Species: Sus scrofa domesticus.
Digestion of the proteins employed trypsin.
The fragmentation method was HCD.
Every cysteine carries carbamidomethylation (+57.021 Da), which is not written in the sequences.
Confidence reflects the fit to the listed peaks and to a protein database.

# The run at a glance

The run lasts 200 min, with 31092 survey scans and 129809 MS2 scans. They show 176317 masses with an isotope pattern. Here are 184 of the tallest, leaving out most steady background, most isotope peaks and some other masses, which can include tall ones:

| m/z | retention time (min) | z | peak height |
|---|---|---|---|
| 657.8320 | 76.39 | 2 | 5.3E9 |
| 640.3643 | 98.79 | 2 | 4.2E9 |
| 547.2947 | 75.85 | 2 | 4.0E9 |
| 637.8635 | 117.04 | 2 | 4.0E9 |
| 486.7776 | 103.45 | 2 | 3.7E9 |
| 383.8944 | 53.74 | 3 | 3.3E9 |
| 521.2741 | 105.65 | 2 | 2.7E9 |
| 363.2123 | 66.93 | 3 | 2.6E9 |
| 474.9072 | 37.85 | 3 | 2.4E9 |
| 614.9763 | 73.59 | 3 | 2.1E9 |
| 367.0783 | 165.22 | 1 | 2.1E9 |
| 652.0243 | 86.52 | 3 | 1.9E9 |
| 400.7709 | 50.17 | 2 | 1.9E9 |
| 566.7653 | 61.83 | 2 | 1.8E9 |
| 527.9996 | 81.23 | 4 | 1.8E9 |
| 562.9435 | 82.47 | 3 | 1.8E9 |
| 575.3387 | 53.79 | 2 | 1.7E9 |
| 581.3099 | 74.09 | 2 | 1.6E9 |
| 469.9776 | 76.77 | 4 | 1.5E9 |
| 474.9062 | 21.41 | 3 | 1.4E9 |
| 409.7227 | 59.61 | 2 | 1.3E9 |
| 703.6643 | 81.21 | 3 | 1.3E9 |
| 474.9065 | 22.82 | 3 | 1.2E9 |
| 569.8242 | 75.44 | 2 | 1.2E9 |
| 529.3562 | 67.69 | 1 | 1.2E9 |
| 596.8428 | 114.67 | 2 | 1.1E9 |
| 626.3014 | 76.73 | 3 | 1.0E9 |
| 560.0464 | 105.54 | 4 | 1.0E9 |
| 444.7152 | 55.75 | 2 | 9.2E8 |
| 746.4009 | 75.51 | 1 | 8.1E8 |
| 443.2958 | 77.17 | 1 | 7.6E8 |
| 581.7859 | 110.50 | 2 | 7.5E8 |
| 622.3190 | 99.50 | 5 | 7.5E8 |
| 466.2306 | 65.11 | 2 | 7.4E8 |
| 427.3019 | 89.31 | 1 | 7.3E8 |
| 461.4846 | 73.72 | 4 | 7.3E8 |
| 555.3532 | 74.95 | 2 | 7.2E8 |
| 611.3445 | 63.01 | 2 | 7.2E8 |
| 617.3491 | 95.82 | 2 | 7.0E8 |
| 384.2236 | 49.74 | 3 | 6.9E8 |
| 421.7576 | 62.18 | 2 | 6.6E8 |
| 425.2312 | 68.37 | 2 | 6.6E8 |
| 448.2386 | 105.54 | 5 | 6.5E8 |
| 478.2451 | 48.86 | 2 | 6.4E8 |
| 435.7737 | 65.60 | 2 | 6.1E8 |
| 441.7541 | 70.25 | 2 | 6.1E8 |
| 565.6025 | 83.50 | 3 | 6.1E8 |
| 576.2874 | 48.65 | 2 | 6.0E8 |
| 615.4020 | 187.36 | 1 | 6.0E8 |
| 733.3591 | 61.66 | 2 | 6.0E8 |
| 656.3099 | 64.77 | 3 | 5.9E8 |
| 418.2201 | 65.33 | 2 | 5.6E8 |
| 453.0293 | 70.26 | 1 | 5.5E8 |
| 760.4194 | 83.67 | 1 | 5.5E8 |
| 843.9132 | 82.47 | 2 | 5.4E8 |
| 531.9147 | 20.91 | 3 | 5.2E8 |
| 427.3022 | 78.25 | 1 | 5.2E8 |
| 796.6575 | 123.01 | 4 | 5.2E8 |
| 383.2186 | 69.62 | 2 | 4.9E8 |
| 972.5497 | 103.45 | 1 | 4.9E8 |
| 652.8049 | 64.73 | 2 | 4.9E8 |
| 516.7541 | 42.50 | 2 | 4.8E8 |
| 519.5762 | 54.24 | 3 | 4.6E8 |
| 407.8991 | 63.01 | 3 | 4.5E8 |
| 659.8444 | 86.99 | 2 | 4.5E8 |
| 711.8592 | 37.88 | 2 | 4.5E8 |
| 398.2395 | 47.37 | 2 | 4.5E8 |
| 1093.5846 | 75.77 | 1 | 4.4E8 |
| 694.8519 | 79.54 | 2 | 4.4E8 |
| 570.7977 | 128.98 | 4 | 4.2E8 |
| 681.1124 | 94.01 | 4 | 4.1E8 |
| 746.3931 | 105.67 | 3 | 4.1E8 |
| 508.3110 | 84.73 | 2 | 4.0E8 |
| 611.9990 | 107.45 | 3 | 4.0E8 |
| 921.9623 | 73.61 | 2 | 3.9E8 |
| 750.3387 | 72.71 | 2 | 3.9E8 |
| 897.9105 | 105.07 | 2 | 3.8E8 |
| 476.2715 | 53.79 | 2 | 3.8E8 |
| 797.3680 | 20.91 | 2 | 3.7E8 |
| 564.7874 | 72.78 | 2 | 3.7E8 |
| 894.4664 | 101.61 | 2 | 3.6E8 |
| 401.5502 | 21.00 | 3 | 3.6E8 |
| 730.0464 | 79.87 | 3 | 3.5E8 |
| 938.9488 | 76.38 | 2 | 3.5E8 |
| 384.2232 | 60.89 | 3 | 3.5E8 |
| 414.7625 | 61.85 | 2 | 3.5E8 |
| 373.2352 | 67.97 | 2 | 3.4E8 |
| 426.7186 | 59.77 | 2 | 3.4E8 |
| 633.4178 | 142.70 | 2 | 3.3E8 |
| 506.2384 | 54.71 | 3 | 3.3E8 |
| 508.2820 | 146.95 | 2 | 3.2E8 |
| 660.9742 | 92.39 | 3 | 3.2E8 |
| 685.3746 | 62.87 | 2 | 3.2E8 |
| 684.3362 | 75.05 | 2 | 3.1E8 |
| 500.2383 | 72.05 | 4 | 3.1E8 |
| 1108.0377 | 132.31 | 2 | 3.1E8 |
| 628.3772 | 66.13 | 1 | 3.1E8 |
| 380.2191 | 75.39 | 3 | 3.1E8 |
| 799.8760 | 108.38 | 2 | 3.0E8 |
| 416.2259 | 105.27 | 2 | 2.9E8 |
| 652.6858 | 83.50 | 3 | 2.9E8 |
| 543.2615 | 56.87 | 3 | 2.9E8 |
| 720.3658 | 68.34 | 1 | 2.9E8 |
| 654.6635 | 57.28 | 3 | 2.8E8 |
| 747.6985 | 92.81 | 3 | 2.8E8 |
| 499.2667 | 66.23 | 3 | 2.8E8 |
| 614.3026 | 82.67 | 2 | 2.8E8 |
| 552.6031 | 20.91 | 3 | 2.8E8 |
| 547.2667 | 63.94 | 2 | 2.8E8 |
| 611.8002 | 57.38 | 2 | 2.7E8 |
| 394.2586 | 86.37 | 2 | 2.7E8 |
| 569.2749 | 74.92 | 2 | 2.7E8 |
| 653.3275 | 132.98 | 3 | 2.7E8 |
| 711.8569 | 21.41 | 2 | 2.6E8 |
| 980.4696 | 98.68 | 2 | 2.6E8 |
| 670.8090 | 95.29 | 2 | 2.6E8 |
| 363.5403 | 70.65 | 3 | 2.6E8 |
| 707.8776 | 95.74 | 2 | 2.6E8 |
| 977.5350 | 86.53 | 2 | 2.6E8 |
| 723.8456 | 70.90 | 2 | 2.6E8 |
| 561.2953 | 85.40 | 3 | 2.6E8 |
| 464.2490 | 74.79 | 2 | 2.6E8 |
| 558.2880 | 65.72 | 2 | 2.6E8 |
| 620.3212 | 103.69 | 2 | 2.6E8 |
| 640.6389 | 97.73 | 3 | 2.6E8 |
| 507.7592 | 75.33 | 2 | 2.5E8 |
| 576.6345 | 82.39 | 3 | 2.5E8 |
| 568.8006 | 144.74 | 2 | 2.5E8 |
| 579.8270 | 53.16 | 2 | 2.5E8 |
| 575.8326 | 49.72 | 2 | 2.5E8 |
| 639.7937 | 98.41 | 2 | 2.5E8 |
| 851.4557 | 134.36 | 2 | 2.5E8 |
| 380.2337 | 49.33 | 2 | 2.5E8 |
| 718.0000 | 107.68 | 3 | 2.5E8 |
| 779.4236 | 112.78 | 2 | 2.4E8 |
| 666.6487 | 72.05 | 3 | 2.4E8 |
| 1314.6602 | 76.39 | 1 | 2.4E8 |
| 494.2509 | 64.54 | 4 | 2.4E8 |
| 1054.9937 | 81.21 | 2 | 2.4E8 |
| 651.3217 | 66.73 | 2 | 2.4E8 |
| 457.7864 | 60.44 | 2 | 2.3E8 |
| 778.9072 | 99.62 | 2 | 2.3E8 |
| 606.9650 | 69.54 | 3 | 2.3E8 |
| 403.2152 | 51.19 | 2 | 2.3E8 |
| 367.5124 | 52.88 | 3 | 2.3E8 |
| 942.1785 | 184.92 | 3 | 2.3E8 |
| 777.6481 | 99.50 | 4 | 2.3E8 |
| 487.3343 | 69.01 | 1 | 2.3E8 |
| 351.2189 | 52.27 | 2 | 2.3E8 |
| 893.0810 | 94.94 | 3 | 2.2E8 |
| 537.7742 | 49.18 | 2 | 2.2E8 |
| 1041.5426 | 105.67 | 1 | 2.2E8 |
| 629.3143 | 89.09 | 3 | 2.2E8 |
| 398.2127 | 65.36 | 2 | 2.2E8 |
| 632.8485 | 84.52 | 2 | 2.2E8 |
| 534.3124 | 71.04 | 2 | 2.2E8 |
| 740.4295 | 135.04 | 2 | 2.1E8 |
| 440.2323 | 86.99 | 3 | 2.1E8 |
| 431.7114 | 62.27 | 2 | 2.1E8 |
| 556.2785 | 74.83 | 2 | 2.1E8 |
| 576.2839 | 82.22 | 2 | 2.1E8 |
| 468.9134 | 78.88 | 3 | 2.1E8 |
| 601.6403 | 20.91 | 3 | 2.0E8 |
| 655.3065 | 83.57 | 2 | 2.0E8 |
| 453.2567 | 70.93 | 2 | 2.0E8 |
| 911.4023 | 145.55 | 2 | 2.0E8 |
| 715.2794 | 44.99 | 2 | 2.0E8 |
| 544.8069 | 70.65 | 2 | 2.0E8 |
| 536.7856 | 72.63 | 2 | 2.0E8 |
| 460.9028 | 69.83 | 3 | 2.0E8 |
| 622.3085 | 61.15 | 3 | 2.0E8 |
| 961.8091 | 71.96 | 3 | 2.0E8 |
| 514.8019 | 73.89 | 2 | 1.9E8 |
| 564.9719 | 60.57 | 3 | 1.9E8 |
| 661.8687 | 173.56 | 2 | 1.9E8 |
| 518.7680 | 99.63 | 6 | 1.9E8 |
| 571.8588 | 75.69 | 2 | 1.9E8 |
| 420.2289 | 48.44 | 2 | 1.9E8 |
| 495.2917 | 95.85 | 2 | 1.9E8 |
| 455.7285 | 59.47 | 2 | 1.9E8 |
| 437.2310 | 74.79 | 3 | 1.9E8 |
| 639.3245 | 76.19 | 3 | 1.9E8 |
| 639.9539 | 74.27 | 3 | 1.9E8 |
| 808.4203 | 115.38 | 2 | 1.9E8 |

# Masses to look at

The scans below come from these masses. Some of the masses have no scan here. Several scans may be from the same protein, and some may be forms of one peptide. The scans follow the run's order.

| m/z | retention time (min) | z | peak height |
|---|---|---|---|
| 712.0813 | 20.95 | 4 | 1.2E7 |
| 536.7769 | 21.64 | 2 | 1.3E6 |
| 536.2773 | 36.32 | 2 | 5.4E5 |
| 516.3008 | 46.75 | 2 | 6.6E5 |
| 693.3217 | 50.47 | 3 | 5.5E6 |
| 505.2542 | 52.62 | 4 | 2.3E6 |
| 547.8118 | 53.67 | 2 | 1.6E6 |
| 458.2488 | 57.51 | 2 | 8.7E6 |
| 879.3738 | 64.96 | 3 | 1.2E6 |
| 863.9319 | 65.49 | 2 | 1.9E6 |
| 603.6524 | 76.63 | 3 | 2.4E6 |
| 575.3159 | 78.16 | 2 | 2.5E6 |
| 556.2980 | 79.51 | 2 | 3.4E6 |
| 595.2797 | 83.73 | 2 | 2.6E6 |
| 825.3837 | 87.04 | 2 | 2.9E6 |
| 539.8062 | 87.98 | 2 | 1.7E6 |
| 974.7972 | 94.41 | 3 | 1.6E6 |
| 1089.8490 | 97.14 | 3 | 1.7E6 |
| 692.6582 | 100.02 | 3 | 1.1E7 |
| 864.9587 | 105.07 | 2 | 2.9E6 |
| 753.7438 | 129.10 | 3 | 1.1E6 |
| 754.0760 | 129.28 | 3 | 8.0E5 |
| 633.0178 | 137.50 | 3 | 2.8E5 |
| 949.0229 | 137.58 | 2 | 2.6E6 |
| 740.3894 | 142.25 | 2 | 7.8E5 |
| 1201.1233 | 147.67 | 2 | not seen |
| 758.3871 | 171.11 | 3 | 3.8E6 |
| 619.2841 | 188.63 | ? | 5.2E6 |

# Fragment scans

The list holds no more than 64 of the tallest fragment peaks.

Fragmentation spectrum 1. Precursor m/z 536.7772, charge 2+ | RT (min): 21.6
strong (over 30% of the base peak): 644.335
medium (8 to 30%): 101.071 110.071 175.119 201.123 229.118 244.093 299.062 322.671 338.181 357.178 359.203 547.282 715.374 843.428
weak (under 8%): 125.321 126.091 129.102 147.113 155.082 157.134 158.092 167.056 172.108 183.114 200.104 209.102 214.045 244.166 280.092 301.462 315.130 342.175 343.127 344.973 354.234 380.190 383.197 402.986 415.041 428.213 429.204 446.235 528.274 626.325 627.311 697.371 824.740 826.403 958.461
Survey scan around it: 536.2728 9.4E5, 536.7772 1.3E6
Interpreted peaks:
  101.07 imm(Q)
  158.09 y1-17
  172.11 int QA-28
  175.12 y1
  200.10 int QA
  201.12 a2
  229.12 b2
  244.09 int DQ
  315.13 int DQA
  322.67 y6^2
  342.18 y3-17
  357.18 b3
  359.20 y3
  428.21 b4
  429.20 y4-17
  446.24 y4
  547.28 y5
  627.31 y6-17
  644.34 y6
  715.37 y7
  826.40 y8-17
  843.43 y8
  958.46 y9
Top hit: LDQAPTSPSR with an M+1 precursor (confidence 99%)
Source protein: Endoglin (ENG, P37176)

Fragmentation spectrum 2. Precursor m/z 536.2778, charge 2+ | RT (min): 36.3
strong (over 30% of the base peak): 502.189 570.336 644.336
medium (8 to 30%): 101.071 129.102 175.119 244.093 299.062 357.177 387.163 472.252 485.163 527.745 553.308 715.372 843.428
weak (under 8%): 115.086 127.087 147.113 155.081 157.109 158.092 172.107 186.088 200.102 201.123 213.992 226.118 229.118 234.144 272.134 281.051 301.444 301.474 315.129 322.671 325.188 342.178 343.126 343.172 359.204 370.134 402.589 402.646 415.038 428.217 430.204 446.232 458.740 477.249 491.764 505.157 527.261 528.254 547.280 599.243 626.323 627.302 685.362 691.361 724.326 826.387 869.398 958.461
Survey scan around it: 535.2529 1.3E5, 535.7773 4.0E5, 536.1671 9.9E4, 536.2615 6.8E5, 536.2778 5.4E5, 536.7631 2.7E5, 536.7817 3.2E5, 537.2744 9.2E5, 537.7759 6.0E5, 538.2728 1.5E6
Interpreted peaks:
  101.07 imm(Q)
  157.11 y1-18
  158.09 y1-17
  175.12 y1
  201.12 a2
  229.12 b2
  315.13 int DQA
  322.67 y6^2
  342.18 y3-17
  357.18 b3
  359.20 y3
  428.22 b4
  446.23 y4
  527.26 p-18^2
  547.28 y5
  626.32 b6
  627.30 y6-17
  644.34 y6
  715.37 y7
  843.43 y8
  958.46 y9
Top hit: LDQAPTSPSR (confidence 90%)
Source protein: Endoglin (ENG, P37176)

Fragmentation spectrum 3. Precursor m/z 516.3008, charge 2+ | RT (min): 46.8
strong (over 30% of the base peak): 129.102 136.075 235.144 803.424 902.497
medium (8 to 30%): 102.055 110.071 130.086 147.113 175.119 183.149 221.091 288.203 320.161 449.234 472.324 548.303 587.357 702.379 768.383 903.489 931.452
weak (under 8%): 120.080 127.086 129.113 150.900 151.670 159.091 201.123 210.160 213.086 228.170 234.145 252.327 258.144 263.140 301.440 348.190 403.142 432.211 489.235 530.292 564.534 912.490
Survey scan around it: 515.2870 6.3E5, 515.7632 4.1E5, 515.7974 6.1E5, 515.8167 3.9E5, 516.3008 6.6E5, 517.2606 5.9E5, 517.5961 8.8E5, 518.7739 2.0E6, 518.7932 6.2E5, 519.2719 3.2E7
Interpreted peaks:
  129.11 imm(R)
  175.12 y1
  210.16 b2-18
  228.17 b2
  288.20 y2
  472.32 y4
  587.36 y5
  702.38 y6
  803.42 y7
  902.50 y8
Top hit: KVTDDALIR with an M+1 precursor (confidence 99%)
Source protein: 2',5'-phosphodiesterase 12 (A0A8D1AAG9)

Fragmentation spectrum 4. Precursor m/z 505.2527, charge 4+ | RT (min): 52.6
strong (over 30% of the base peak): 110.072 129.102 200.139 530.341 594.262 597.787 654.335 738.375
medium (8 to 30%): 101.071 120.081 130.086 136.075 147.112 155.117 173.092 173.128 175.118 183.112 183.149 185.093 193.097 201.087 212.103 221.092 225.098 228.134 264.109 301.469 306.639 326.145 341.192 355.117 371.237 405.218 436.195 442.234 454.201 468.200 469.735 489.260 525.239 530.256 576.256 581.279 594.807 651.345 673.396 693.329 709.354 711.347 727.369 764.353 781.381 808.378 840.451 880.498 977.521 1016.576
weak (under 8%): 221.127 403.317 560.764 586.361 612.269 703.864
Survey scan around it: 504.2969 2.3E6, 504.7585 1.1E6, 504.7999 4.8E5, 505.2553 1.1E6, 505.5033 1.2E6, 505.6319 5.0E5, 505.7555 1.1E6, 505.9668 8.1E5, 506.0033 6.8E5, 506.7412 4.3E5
Interpreted peaks:
  101.07 imm(Q)
  110.07 imm(H)
  129.10 y1-18
  130.09 y1-17
  147.11 y1
  225.10 b2
  306.64 b6^2
  326.15 b3
  341.19 y3
  355.12 int GCH
  436.20 b4-18
  442.23 y4
  454.20 b4
  468.20 int LGCH
  489.26 y9^2
  525.24 b5
  560.76 y10-17^2
  594.26 b6-18
  597.79 y11^2
  612.27 b6
  654.34 y12^2
  693.33 b7-18
  703.86 y13^2
  709.35 y7-18
  711.35 b7
  727.37 y7
  738.38 y14-18^2
  840.45 y8
  977.52 y9
Top hit: SHTQASVLGCHLEGVTGHK (confidence 99%)
Source protein: Endoglin (ENG, P37176)

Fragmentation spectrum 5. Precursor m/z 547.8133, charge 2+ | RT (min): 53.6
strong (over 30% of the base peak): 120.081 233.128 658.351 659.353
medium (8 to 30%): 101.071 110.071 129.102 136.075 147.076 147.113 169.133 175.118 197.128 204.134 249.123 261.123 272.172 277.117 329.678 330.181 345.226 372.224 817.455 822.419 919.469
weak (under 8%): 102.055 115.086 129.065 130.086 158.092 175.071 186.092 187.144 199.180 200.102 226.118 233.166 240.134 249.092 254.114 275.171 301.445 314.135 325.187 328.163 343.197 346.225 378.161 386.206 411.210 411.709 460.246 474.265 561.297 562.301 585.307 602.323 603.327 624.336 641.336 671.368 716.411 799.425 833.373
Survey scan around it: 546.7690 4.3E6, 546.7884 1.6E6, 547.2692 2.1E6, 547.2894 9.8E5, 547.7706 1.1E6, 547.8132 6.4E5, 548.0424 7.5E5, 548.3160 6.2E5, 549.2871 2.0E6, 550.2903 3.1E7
Interpreted peaks:
  101.07 imm(Q)
  102.06 imm(E)
  129.10 y1-18
  130.09 y1-17
  147.11 y1
  169.13 a2
  197.13 b2
  204.13 y2
  275.17 y3
  372.22 y4
  624.34 b6
  671.37 y7
  799.43 y8
Top hit: VPVQAEVPAGK (confidence 90%)
Source protein: Raftlin, lipid raft linker 1 (RFTN1, A0A8D1USS0)

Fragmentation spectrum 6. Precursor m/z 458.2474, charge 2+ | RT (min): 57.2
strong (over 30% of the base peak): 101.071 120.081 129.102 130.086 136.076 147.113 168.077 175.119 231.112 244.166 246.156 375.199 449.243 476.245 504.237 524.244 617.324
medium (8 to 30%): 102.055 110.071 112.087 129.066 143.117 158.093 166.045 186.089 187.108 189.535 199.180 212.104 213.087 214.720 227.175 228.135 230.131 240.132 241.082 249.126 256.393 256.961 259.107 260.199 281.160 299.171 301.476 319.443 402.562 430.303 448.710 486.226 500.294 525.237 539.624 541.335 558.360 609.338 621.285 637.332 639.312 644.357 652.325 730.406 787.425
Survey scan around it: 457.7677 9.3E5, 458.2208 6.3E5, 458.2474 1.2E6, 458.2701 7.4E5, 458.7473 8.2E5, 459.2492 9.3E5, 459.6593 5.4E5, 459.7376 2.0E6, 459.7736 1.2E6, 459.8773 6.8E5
Interpreted peaks:
  101.07 a1
  102.06 imm(E)
  112.09 imm(R-17)
  158.09 a2
  168.08 b2-18
  175.12 y1
  186.09 b2
  246.16 y2
  281.16 b3-18
  299.17 b3
  375.20 y3
  449.24 p-18^2
  486.23 y4-18
  504.24 y4
  617.32 y5
  652.33 b6-18
  730.41 y6
  787.43 y7
Top hit: QGLLEEAR (confidence 99%)
Source protein: Endoglin (ENG, P37176)

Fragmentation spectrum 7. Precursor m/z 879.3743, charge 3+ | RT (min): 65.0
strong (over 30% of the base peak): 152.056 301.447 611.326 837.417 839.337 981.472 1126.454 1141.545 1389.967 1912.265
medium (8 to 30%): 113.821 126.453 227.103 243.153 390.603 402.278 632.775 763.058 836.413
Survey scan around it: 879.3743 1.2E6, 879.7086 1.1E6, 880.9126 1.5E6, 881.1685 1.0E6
Interpreted peaks:
  227.10 int PE
  611.33 y6
  837.42 y8
  839.34 b8
  981.47 y10
  1126.45 b11
Top hit: CGHENLGATDAPEGMDGSPEPGQGPR (confidence 60%)
Source protein: Raftlin, lipid raft linker 1 (RFTN1, A0A8D1USS0), if the peptide is right

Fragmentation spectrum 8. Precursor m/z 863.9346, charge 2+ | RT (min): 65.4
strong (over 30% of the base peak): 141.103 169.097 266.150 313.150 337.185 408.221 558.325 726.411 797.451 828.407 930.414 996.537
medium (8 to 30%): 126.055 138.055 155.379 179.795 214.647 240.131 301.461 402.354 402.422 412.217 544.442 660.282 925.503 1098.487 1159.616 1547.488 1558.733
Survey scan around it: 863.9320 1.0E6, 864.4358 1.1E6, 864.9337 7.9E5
Interpreted peaks:
  141.10 a2
  169.10 b2
  240.13 int PAA
  266.15 b3
  313.15 int PSQ
  337.19 b4
  408.22 b5
  412.22 int PSQV
  558.33 y5
  660.28 int PPAACY
  726.41 y7
  797.45 y8
  828.41 y17^2
  925.50 y10
  930.41 b10
  996.54 y11
  1098.49 b12
  1159.62 y12
Top hit: APPAACYAGAAPAPSQVK (confidence 99%)
Source protein: CCAAT/enhancer-binding protein (CEBPB, A0A8D0SG50)

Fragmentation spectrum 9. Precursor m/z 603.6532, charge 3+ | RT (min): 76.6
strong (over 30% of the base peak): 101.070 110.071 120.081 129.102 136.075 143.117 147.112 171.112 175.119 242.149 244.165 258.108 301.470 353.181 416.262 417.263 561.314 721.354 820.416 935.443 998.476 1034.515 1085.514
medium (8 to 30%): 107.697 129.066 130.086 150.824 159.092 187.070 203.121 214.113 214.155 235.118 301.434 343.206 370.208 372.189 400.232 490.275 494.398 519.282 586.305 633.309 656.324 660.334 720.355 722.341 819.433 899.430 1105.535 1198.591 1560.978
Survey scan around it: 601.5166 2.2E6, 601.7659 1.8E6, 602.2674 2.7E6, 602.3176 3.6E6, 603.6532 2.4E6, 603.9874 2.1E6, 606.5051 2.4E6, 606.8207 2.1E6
Interpreted peaks:
  101.07 imm(Q)
  110.07 imm(H)
  129.10 y1-18
  130.09 y1-17
  147.11 y1
  214.16 a2
  242.15 b2
  353.18 b3-17
  370.21 b3
  519.28 y5
  656.32 y6
  899.43 y8
  998.48 y9
  1085.51 y10
  1198.59 y11
Top hit: IQQLQISVDQHGDSLK (confidence 99%)
Source protein: Keratin 8 (KRT8, A0A4X1WBM7) (or a close relative)

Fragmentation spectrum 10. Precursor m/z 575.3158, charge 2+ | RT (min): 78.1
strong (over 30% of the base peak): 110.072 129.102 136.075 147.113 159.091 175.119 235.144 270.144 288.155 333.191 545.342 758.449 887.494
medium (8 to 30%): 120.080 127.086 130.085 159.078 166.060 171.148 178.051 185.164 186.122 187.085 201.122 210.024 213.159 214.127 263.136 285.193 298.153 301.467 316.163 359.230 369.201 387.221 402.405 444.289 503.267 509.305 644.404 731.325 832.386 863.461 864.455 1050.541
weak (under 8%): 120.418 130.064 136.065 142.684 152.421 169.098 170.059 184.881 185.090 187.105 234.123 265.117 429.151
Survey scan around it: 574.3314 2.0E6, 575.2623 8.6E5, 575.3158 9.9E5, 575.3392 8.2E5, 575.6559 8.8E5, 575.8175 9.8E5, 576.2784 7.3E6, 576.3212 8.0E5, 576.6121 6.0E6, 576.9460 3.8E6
Interpreted peaks:
  136.08 imm(Y)
  175.12 y1
  235.14 a2
  263.14 b2
  444.29 y4
  545.34 y5
  644.40 y6
  758.45 y7
  887.49 y8
  1050.54 y9
Top hit: VYENVTGLVR (confidence 99%)
Source protein: Focal adhesion kinase 1 (PTK2, A0A8D1RSF8)

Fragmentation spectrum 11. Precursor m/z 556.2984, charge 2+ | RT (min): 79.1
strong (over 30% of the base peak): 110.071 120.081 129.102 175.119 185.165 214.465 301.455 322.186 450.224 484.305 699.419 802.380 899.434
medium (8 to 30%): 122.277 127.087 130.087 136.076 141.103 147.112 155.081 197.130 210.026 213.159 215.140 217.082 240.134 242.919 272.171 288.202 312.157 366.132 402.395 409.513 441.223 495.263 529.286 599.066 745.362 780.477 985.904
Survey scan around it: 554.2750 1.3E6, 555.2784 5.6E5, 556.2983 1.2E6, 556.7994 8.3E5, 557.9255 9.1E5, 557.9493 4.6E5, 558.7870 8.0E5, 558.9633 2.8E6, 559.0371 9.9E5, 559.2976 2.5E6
Interpreted peaks:
  175.12 y1
  185.17 a2
  213.16 b2
  272.17 y2
  441.22 y3-17
  450.22 y8^2
  529.29 y4
  745.36 y6
  802.38 y7
  899.43 y8
Top hit: VLPGSEAWPR (confidence 99%)
Source protein: Endoglin (ENG, P37176)

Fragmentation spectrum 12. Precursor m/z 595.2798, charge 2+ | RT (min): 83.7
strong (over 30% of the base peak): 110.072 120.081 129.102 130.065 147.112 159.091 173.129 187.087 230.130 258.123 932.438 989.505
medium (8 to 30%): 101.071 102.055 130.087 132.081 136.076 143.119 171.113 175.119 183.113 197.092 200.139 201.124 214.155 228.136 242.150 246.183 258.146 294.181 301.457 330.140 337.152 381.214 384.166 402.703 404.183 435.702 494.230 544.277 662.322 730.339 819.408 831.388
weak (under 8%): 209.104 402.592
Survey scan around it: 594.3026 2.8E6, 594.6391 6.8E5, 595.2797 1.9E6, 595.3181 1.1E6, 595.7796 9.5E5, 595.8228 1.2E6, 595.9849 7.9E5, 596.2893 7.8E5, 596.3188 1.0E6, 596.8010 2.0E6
Interpreted peaks:
  102.06 imm(E)
  120.08 imm(F)
  129.10 y1-18
  130.09 y1-17
  136.08 imm(Y)
  147.11 y1
  159.09 imm(W)
  230.13 a2
  258.12 b2
  294.18 y2
  381.21 y3
  544.28 y4
  730.34 y6
  831.39 y7
  932.44 y8
Top hit: AWTTGEYSFK (confidence 99%)
Source protein: Endoglin (ENG, P37176)

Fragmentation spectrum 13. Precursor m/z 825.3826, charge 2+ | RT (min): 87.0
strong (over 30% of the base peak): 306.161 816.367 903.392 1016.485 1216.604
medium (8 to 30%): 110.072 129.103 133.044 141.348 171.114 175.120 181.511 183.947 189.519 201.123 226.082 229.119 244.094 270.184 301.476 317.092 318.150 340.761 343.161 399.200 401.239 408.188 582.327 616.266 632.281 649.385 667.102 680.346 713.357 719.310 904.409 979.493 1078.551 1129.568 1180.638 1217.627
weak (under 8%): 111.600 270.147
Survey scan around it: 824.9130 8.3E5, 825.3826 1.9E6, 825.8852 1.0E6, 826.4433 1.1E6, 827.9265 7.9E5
Interpreted peaks:
  133.04 imm(C(cam))
  175.12 y1
  201.12 int SL
  306.16 y2
  317.09 b3-18
  401.24 int SLLS
  616.27 b6-18
  632.28 y6
  719.31 y7
  816.37 y8
  903.39 y9
  1016.49 y10
  1129.57 y11
  1216.60 y12
Top hit: SSCVSLLSPSPGGDMR (confidence 99%)
Source protein: Endoglin (ENG, P37176)

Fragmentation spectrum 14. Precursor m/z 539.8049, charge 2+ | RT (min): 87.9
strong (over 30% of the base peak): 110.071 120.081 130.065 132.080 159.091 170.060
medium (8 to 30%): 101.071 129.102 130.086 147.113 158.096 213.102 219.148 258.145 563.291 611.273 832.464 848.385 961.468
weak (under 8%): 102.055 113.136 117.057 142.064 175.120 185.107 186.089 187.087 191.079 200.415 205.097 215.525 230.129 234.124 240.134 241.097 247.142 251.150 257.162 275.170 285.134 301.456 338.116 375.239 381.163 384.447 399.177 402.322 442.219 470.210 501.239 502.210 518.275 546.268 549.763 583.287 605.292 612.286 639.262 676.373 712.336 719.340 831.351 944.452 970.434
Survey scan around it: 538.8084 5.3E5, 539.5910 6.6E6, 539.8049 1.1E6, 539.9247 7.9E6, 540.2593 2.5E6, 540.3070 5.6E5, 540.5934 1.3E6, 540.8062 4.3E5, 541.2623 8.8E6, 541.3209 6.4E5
Interpreted peaks:
  101.07 imm(Q)
  120.08 imm(F)
  175.12 y1
  219.15 a2
  247.14 b2
  546.27 y4-17
  563.29 y4
  676.37 y5
  832.46 y7
Top hit: FVGVIPQYR (confidence 65%)
Source protein: Raftlin, lipid raft linker 1 (RFTN1, A0A8D1USS0), if the peptide is right

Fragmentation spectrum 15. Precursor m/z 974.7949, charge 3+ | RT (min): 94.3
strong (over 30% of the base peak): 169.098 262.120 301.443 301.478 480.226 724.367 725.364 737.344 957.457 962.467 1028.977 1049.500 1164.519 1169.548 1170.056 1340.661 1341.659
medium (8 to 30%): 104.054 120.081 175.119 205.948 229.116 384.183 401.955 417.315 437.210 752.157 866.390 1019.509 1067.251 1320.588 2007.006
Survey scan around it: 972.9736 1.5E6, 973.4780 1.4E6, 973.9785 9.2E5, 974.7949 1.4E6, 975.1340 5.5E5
Interpreted peaks:
  104.05 imm(M)
  169.10 int AP
  175.12 y1
  384.18 int PASQ
  437.21 b6-18
  480.23 y4
  866.39 y17-18^2
  962.47 y9
  1028.98 y20^2
  1049.50 y10
  1164.52 y11
  1169.55 y23^2
  1170.06 y23^2+i
Top hit: GAAPASQPPSPPLGEQDGVDSPSQGLSMSR with an M+2 precursor (confidence 55%)
Source protein: Raftlin, lipid raft linker 1 (RFTN1, A0A8D1USS0), if the peptide is right

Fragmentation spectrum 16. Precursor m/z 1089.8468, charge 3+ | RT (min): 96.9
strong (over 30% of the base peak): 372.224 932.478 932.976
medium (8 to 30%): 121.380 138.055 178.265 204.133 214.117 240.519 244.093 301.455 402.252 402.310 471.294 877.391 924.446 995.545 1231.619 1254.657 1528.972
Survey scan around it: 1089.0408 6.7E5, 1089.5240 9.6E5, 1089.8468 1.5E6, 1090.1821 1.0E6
Interpreted peaks:
  204.13 y2
  244.09 b3
  372.22 y4
  471.29 y5
  995.55 y10
Top hit: AGDMGNCVPGMQQDGAPEEVKVPVQAEVPAGK with an M+2 precursor (confidence 20%); else AGDMGNCVPGMQ[+0.9840]QDGAPEEVKVPVQAEVPAGK with an M+1 precursor (confidence 20%); else AGDMGNCVPGMQQ[+0.9840]DGAPEEVKVPVQAEVPAGK with an M+1 precursor (confidence 15%)
Either deamidation, or the instrument picked a heavier isotope.
Source protein: Raftlin, lipid raft linker 1 (RFTN1, A0A8D1USS0), if the peptide is right

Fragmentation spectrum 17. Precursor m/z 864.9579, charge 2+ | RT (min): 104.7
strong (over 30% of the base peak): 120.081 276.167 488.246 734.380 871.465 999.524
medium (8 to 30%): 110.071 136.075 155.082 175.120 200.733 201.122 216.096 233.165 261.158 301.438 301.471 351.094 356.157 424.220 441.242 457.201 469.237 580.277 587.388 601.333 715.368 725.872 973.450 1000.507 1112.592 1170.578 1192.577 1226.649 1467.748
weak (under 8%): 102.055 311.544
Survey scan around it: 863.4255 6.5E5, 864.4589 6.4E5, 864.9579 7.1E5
Interpreted peaks:
  120.08 imm(F)
  155.08 int PG
  175.12 y1
  233.17 a2
  261.16 b2
  276.17 y2
  356.16 int PGSN
  469.24 int PGSNI
  488.25 y4
  601.33 y5
  715.37 y6
  725.87 y14-17^2
  734.38 y14^2
  871.47 y8
  999.52 y9
  1112.59 y10
  1226.65 y11
  1467.75 y14
Top hit: IFPGSNIQGVNLPDTR with an M+1 precursor (confidence 99%)
Source protein: Endoglin (ENG, P37176)

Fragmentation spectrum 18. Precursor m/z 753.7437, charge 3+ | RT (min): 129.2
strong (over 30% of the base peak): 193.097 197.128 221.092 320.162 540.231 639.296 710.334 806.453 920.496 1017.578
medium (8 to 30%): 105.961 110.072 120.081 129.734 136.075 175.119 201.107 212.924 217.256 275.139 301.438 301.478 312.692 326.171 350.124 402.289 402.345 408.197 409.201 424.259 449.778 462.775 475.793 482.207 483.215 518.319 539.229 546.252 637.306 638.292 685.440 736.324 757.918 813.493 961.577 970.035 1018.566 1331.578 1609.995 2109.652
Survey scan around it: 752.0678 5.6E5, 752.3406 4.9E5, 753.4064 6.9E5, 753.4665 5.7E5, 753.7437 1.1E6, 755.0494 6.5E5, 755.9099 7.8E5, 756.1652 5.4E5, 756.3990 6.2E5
Interpreted peaks:
  136.08 imm(Y)
  175.12 y1
  193.10 a2
  221.09 b2
  320.16 b3
  806.45 y15^2
  920.50 y17^2
  970.04 y18^2
Top hit: GYVVPMPTAGILSCTVALRPR with an M+1 precursor (confidence 90%)
Source protein: Endoglin (ENG, P37176)

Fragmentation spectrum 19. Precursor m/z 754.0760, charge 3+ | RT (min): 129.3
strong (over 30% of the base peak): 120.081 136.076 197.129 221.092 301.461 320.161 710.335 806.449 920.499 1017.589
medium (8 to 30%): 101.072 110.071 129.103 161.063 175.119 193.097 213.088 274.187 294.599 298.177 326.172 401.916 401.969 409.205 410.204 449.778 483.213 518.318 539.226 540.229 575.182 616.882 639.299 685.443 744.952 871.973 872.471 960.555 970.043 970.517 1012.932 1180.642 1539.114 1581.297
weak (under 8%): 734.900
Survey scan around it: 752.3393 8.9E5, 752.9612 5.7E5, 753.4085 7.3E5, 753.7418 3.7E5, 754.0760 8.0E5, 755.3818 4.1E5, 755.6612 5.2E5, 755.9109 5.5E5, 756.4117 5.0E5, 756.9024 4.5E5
Interpreted peaks:
  136.08 imm(Y)
  175.12 y1
  193.10 a2
  221.09 b2
  320.16 b3
  806.45 y15^2
  871.97 y16^2
  872.47 y16^2+i
  920.50 y17^2
  970.04 y18^2
Top hit: GYVVPMPTAGILSCTVALRPR with an M+2 precursor (confidence 90%)
Source protein: Endoglin (ENG, P37176)

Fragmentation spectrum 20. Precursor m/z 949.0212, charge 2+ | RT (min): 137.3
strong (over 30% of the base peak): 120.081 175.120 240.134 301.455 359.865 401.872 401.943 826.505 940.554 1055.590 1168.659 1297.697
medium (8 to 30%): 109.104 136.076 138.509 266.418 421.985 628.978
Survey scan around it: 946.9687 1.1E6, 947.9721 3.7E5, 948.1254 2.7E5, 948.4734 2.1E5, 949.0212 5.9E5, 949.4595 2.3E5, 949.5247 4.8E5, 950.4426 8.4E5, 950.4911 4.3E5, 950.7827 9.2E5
Interpreted peaks:
  175.12 y1
  240.13 b3-18
  826.51 y7
  940.55 y8
  1055.59 y9
  1168.66 y10
  1297.70 y11
Top hit: GSIISAAELDNPQSILLR (confidence 90%)
Source protein: Endoglin (ENG, P37176)

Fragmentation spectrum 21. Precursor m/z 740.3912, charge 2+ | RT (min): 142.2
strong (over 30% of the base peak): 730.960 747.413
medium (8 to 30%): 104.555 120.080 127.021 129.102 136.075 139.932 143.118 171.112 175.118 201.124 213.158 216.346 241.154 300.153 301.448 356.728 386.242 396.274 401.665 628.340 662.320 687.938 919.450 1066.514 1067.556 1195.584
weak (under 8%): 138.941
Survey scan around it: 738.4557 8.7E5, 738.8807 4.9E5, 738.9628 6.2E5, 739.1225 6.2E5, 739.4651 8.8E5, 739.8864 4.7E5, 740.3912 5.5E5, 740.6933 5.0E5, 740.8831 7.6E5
Interpreted peaks:
  120.08 imm(F)
  143.12 a2
  171.11 b2
  175.12 y1
  201.12 int SL
  300.15 int GLE
  747.41 y7
  919.45 y9
  1066.51 y10
  1195.58 y11
Top hit: LGLEFGDPAGSLFR with an M+1 precursor (confidence 90%)
Source protein: 2',5'-phosphodiesterase 12 (A0A8D1AAG9)

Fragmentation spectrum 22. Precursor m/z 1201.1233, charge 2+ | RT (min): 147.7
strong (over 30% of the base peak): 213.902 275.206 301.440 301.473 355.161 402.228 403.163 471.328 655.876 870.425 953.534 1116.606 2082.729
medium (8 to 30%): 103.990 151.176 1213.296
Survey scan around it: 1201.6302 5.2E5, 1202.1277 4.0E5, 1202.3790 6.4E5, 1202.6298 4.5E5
Interpreted peaks:
  275.21 y2
  355.16 b4-18
  403.16 int LCE
  471.33 y4
  953.53 y9
  1116.61 y10
Top hit: DGTVLCELINGLYPEGQAPVKK (confidence 60%)
Source protein: Transgelin (TAGLN2, A0A4X1VW58), if the peptide is right

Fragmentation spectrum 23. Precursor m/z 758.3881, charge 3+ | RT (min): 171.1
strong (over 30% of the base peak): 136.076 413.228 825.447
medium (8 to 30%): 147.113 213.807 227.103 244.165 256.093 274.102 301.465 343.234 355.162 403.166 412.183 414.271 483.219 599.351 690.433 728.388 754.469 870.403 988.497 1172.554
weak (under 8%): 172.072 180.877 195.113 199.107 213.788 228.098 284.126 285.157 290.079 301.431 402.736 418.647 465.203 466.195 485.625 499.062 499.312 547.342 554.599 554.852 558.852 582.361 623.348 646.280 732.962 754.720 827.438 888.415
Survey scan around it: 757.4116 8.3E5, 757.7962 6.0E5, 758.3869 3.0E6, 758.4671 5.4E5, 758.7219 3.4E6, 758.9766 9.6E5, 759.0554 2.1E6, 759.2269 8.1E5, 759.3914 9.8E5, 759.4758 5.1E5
Interpreted peaks:
  136.08 imm(Y)
  147.11 y1
  172.07 int NG
  199.11 int PE-28
  227.10 int PE
  256.09 b3-18
  274.10 b3
  284.13 int PEG
  285.16 int ING
  290.08 int CE
  343.23 y3
  355.16 b4-18
  403.17 int LCE
  412.18 int PEGQ
  413.23 y8^2
  414.27 y4
  483.22 int PEGQA
  599.35 y6
  646.28 b6
  728.39 y7
  825.45 y8
  870.40 b8-18
  888.42 b8
  988.50 y9
  1172.55 b11
Top hit: DGTVLCELINGLYPEGQAPVK (confidence 99%)
Source protein: Transgelin (TAGLN2, A0A4X1VW58)

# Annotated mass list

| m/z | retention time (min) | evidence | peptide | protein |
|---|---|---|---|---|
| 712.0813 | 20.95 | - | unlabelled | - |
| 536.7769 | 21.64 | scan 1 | LDQAPTSPSR with an M+1 precursor | ENG |
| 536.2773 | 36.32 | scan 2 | LDQAPTSPSR | ENG |
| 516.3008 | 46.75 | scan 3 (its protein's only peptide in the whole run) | KVTDDALIR with an M+1 precursor | 2',5'-phosphodiesterase 12 (A0A8D1AAG9) (rests on one peptide) |
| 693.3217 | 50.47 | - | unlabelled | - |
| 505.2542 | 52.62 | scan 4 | SHTQASVLGCHLEGVTGHK | ENG |
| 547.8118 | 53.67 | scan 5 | VPVQAEVPAGK | RFTN1 |
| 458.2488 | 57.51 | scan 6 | QGLLEEAR | ENG |
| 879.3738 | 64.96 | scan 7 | CGHENLGATDAPEGMDGSPEPGQGPR (uncertain) | RFTN1, if the peptide is right |
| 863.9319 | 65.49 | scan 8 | APPAACYAGAAPAPSQVK | CEBPB |
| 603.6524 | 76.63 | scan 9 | IQQLQISVDQHGDSLK | KRT8 (or a close relative) |
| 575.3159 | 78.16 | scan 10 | VYENVTGLVR | PTK2 |
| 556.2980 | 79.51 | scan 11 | VLPGSEAWPR | ENG |
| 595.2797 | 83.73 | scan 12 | AWTTGEYSFK | ENG |
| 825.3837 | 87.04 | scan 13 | SSCVSLLSPSPGGDMR | ENG |
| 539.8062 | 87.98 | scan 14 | FVGVIPQYR (uncertain) | RFTN1, if the peptide is right |
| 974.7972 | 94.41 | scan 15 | GAAPASQPPSPPLGEQDGVDSPSQGLSMSR with an M+2 precursor (uncertain) | RFTN1, if the peptide is right |
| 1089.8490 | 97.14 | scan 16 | AGDMGNCVPGMQQDGAPEEVKVPVQAEVPAGK with an M+2 precursor (only a guess) | RFTN1, if the peptide is right |
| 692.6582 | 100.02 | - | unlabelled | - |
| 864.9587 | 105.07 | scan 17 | IFPGSNIQGVNLPDTR with an M+1 precursor | ENG |
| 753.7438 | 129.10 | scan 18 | GYVVPMPTAGILSCTVALRPR with an M+1 precursor | ENG |
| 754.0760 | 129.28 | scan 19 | GYVVPMPTAGILSCTVALRPR with an M+2 precursor | ENG |
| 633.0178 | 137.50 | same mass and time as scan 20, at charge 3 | GSIISAAELDNPQSILLR | ENG |
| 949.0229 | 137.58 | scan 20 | GSIISAAELDNPQSILLR | ENG |
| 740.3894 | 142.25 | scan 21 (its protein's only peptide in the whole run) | LGLEFGDPAGSLFR with an M+1 precursor | 2',5'-phosphodiesterase 12 (A0A8D1AAG9) (rests on one peptide) |
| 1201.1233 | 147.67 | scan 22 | DGTVLCELINGLYPEGQAPVKK (uncertain) | TAGLN2, if the peptide is right |
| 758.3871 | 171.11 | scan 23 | DGTVLCELINGLYPEGQAPVK | TAGLN2 |
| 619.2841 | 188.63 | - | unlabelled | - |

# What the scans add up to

- Scans 1, 2, 4, 6, 11, 12, 13, 17, 18, 19 and 20: 9 peptides of Endoglin (ENG, P37176). These scans cover residues 153-180, 197-215, 222-231, 270-303, 514-529 and 536-556 of its 653 residues.
- Scans 3 and 21: 2 peptides of 2',5'-phosphodiesterase 12 (A0A8D1AAG9). These scans cover residues 183-196 and 288-296 of its 609 residues.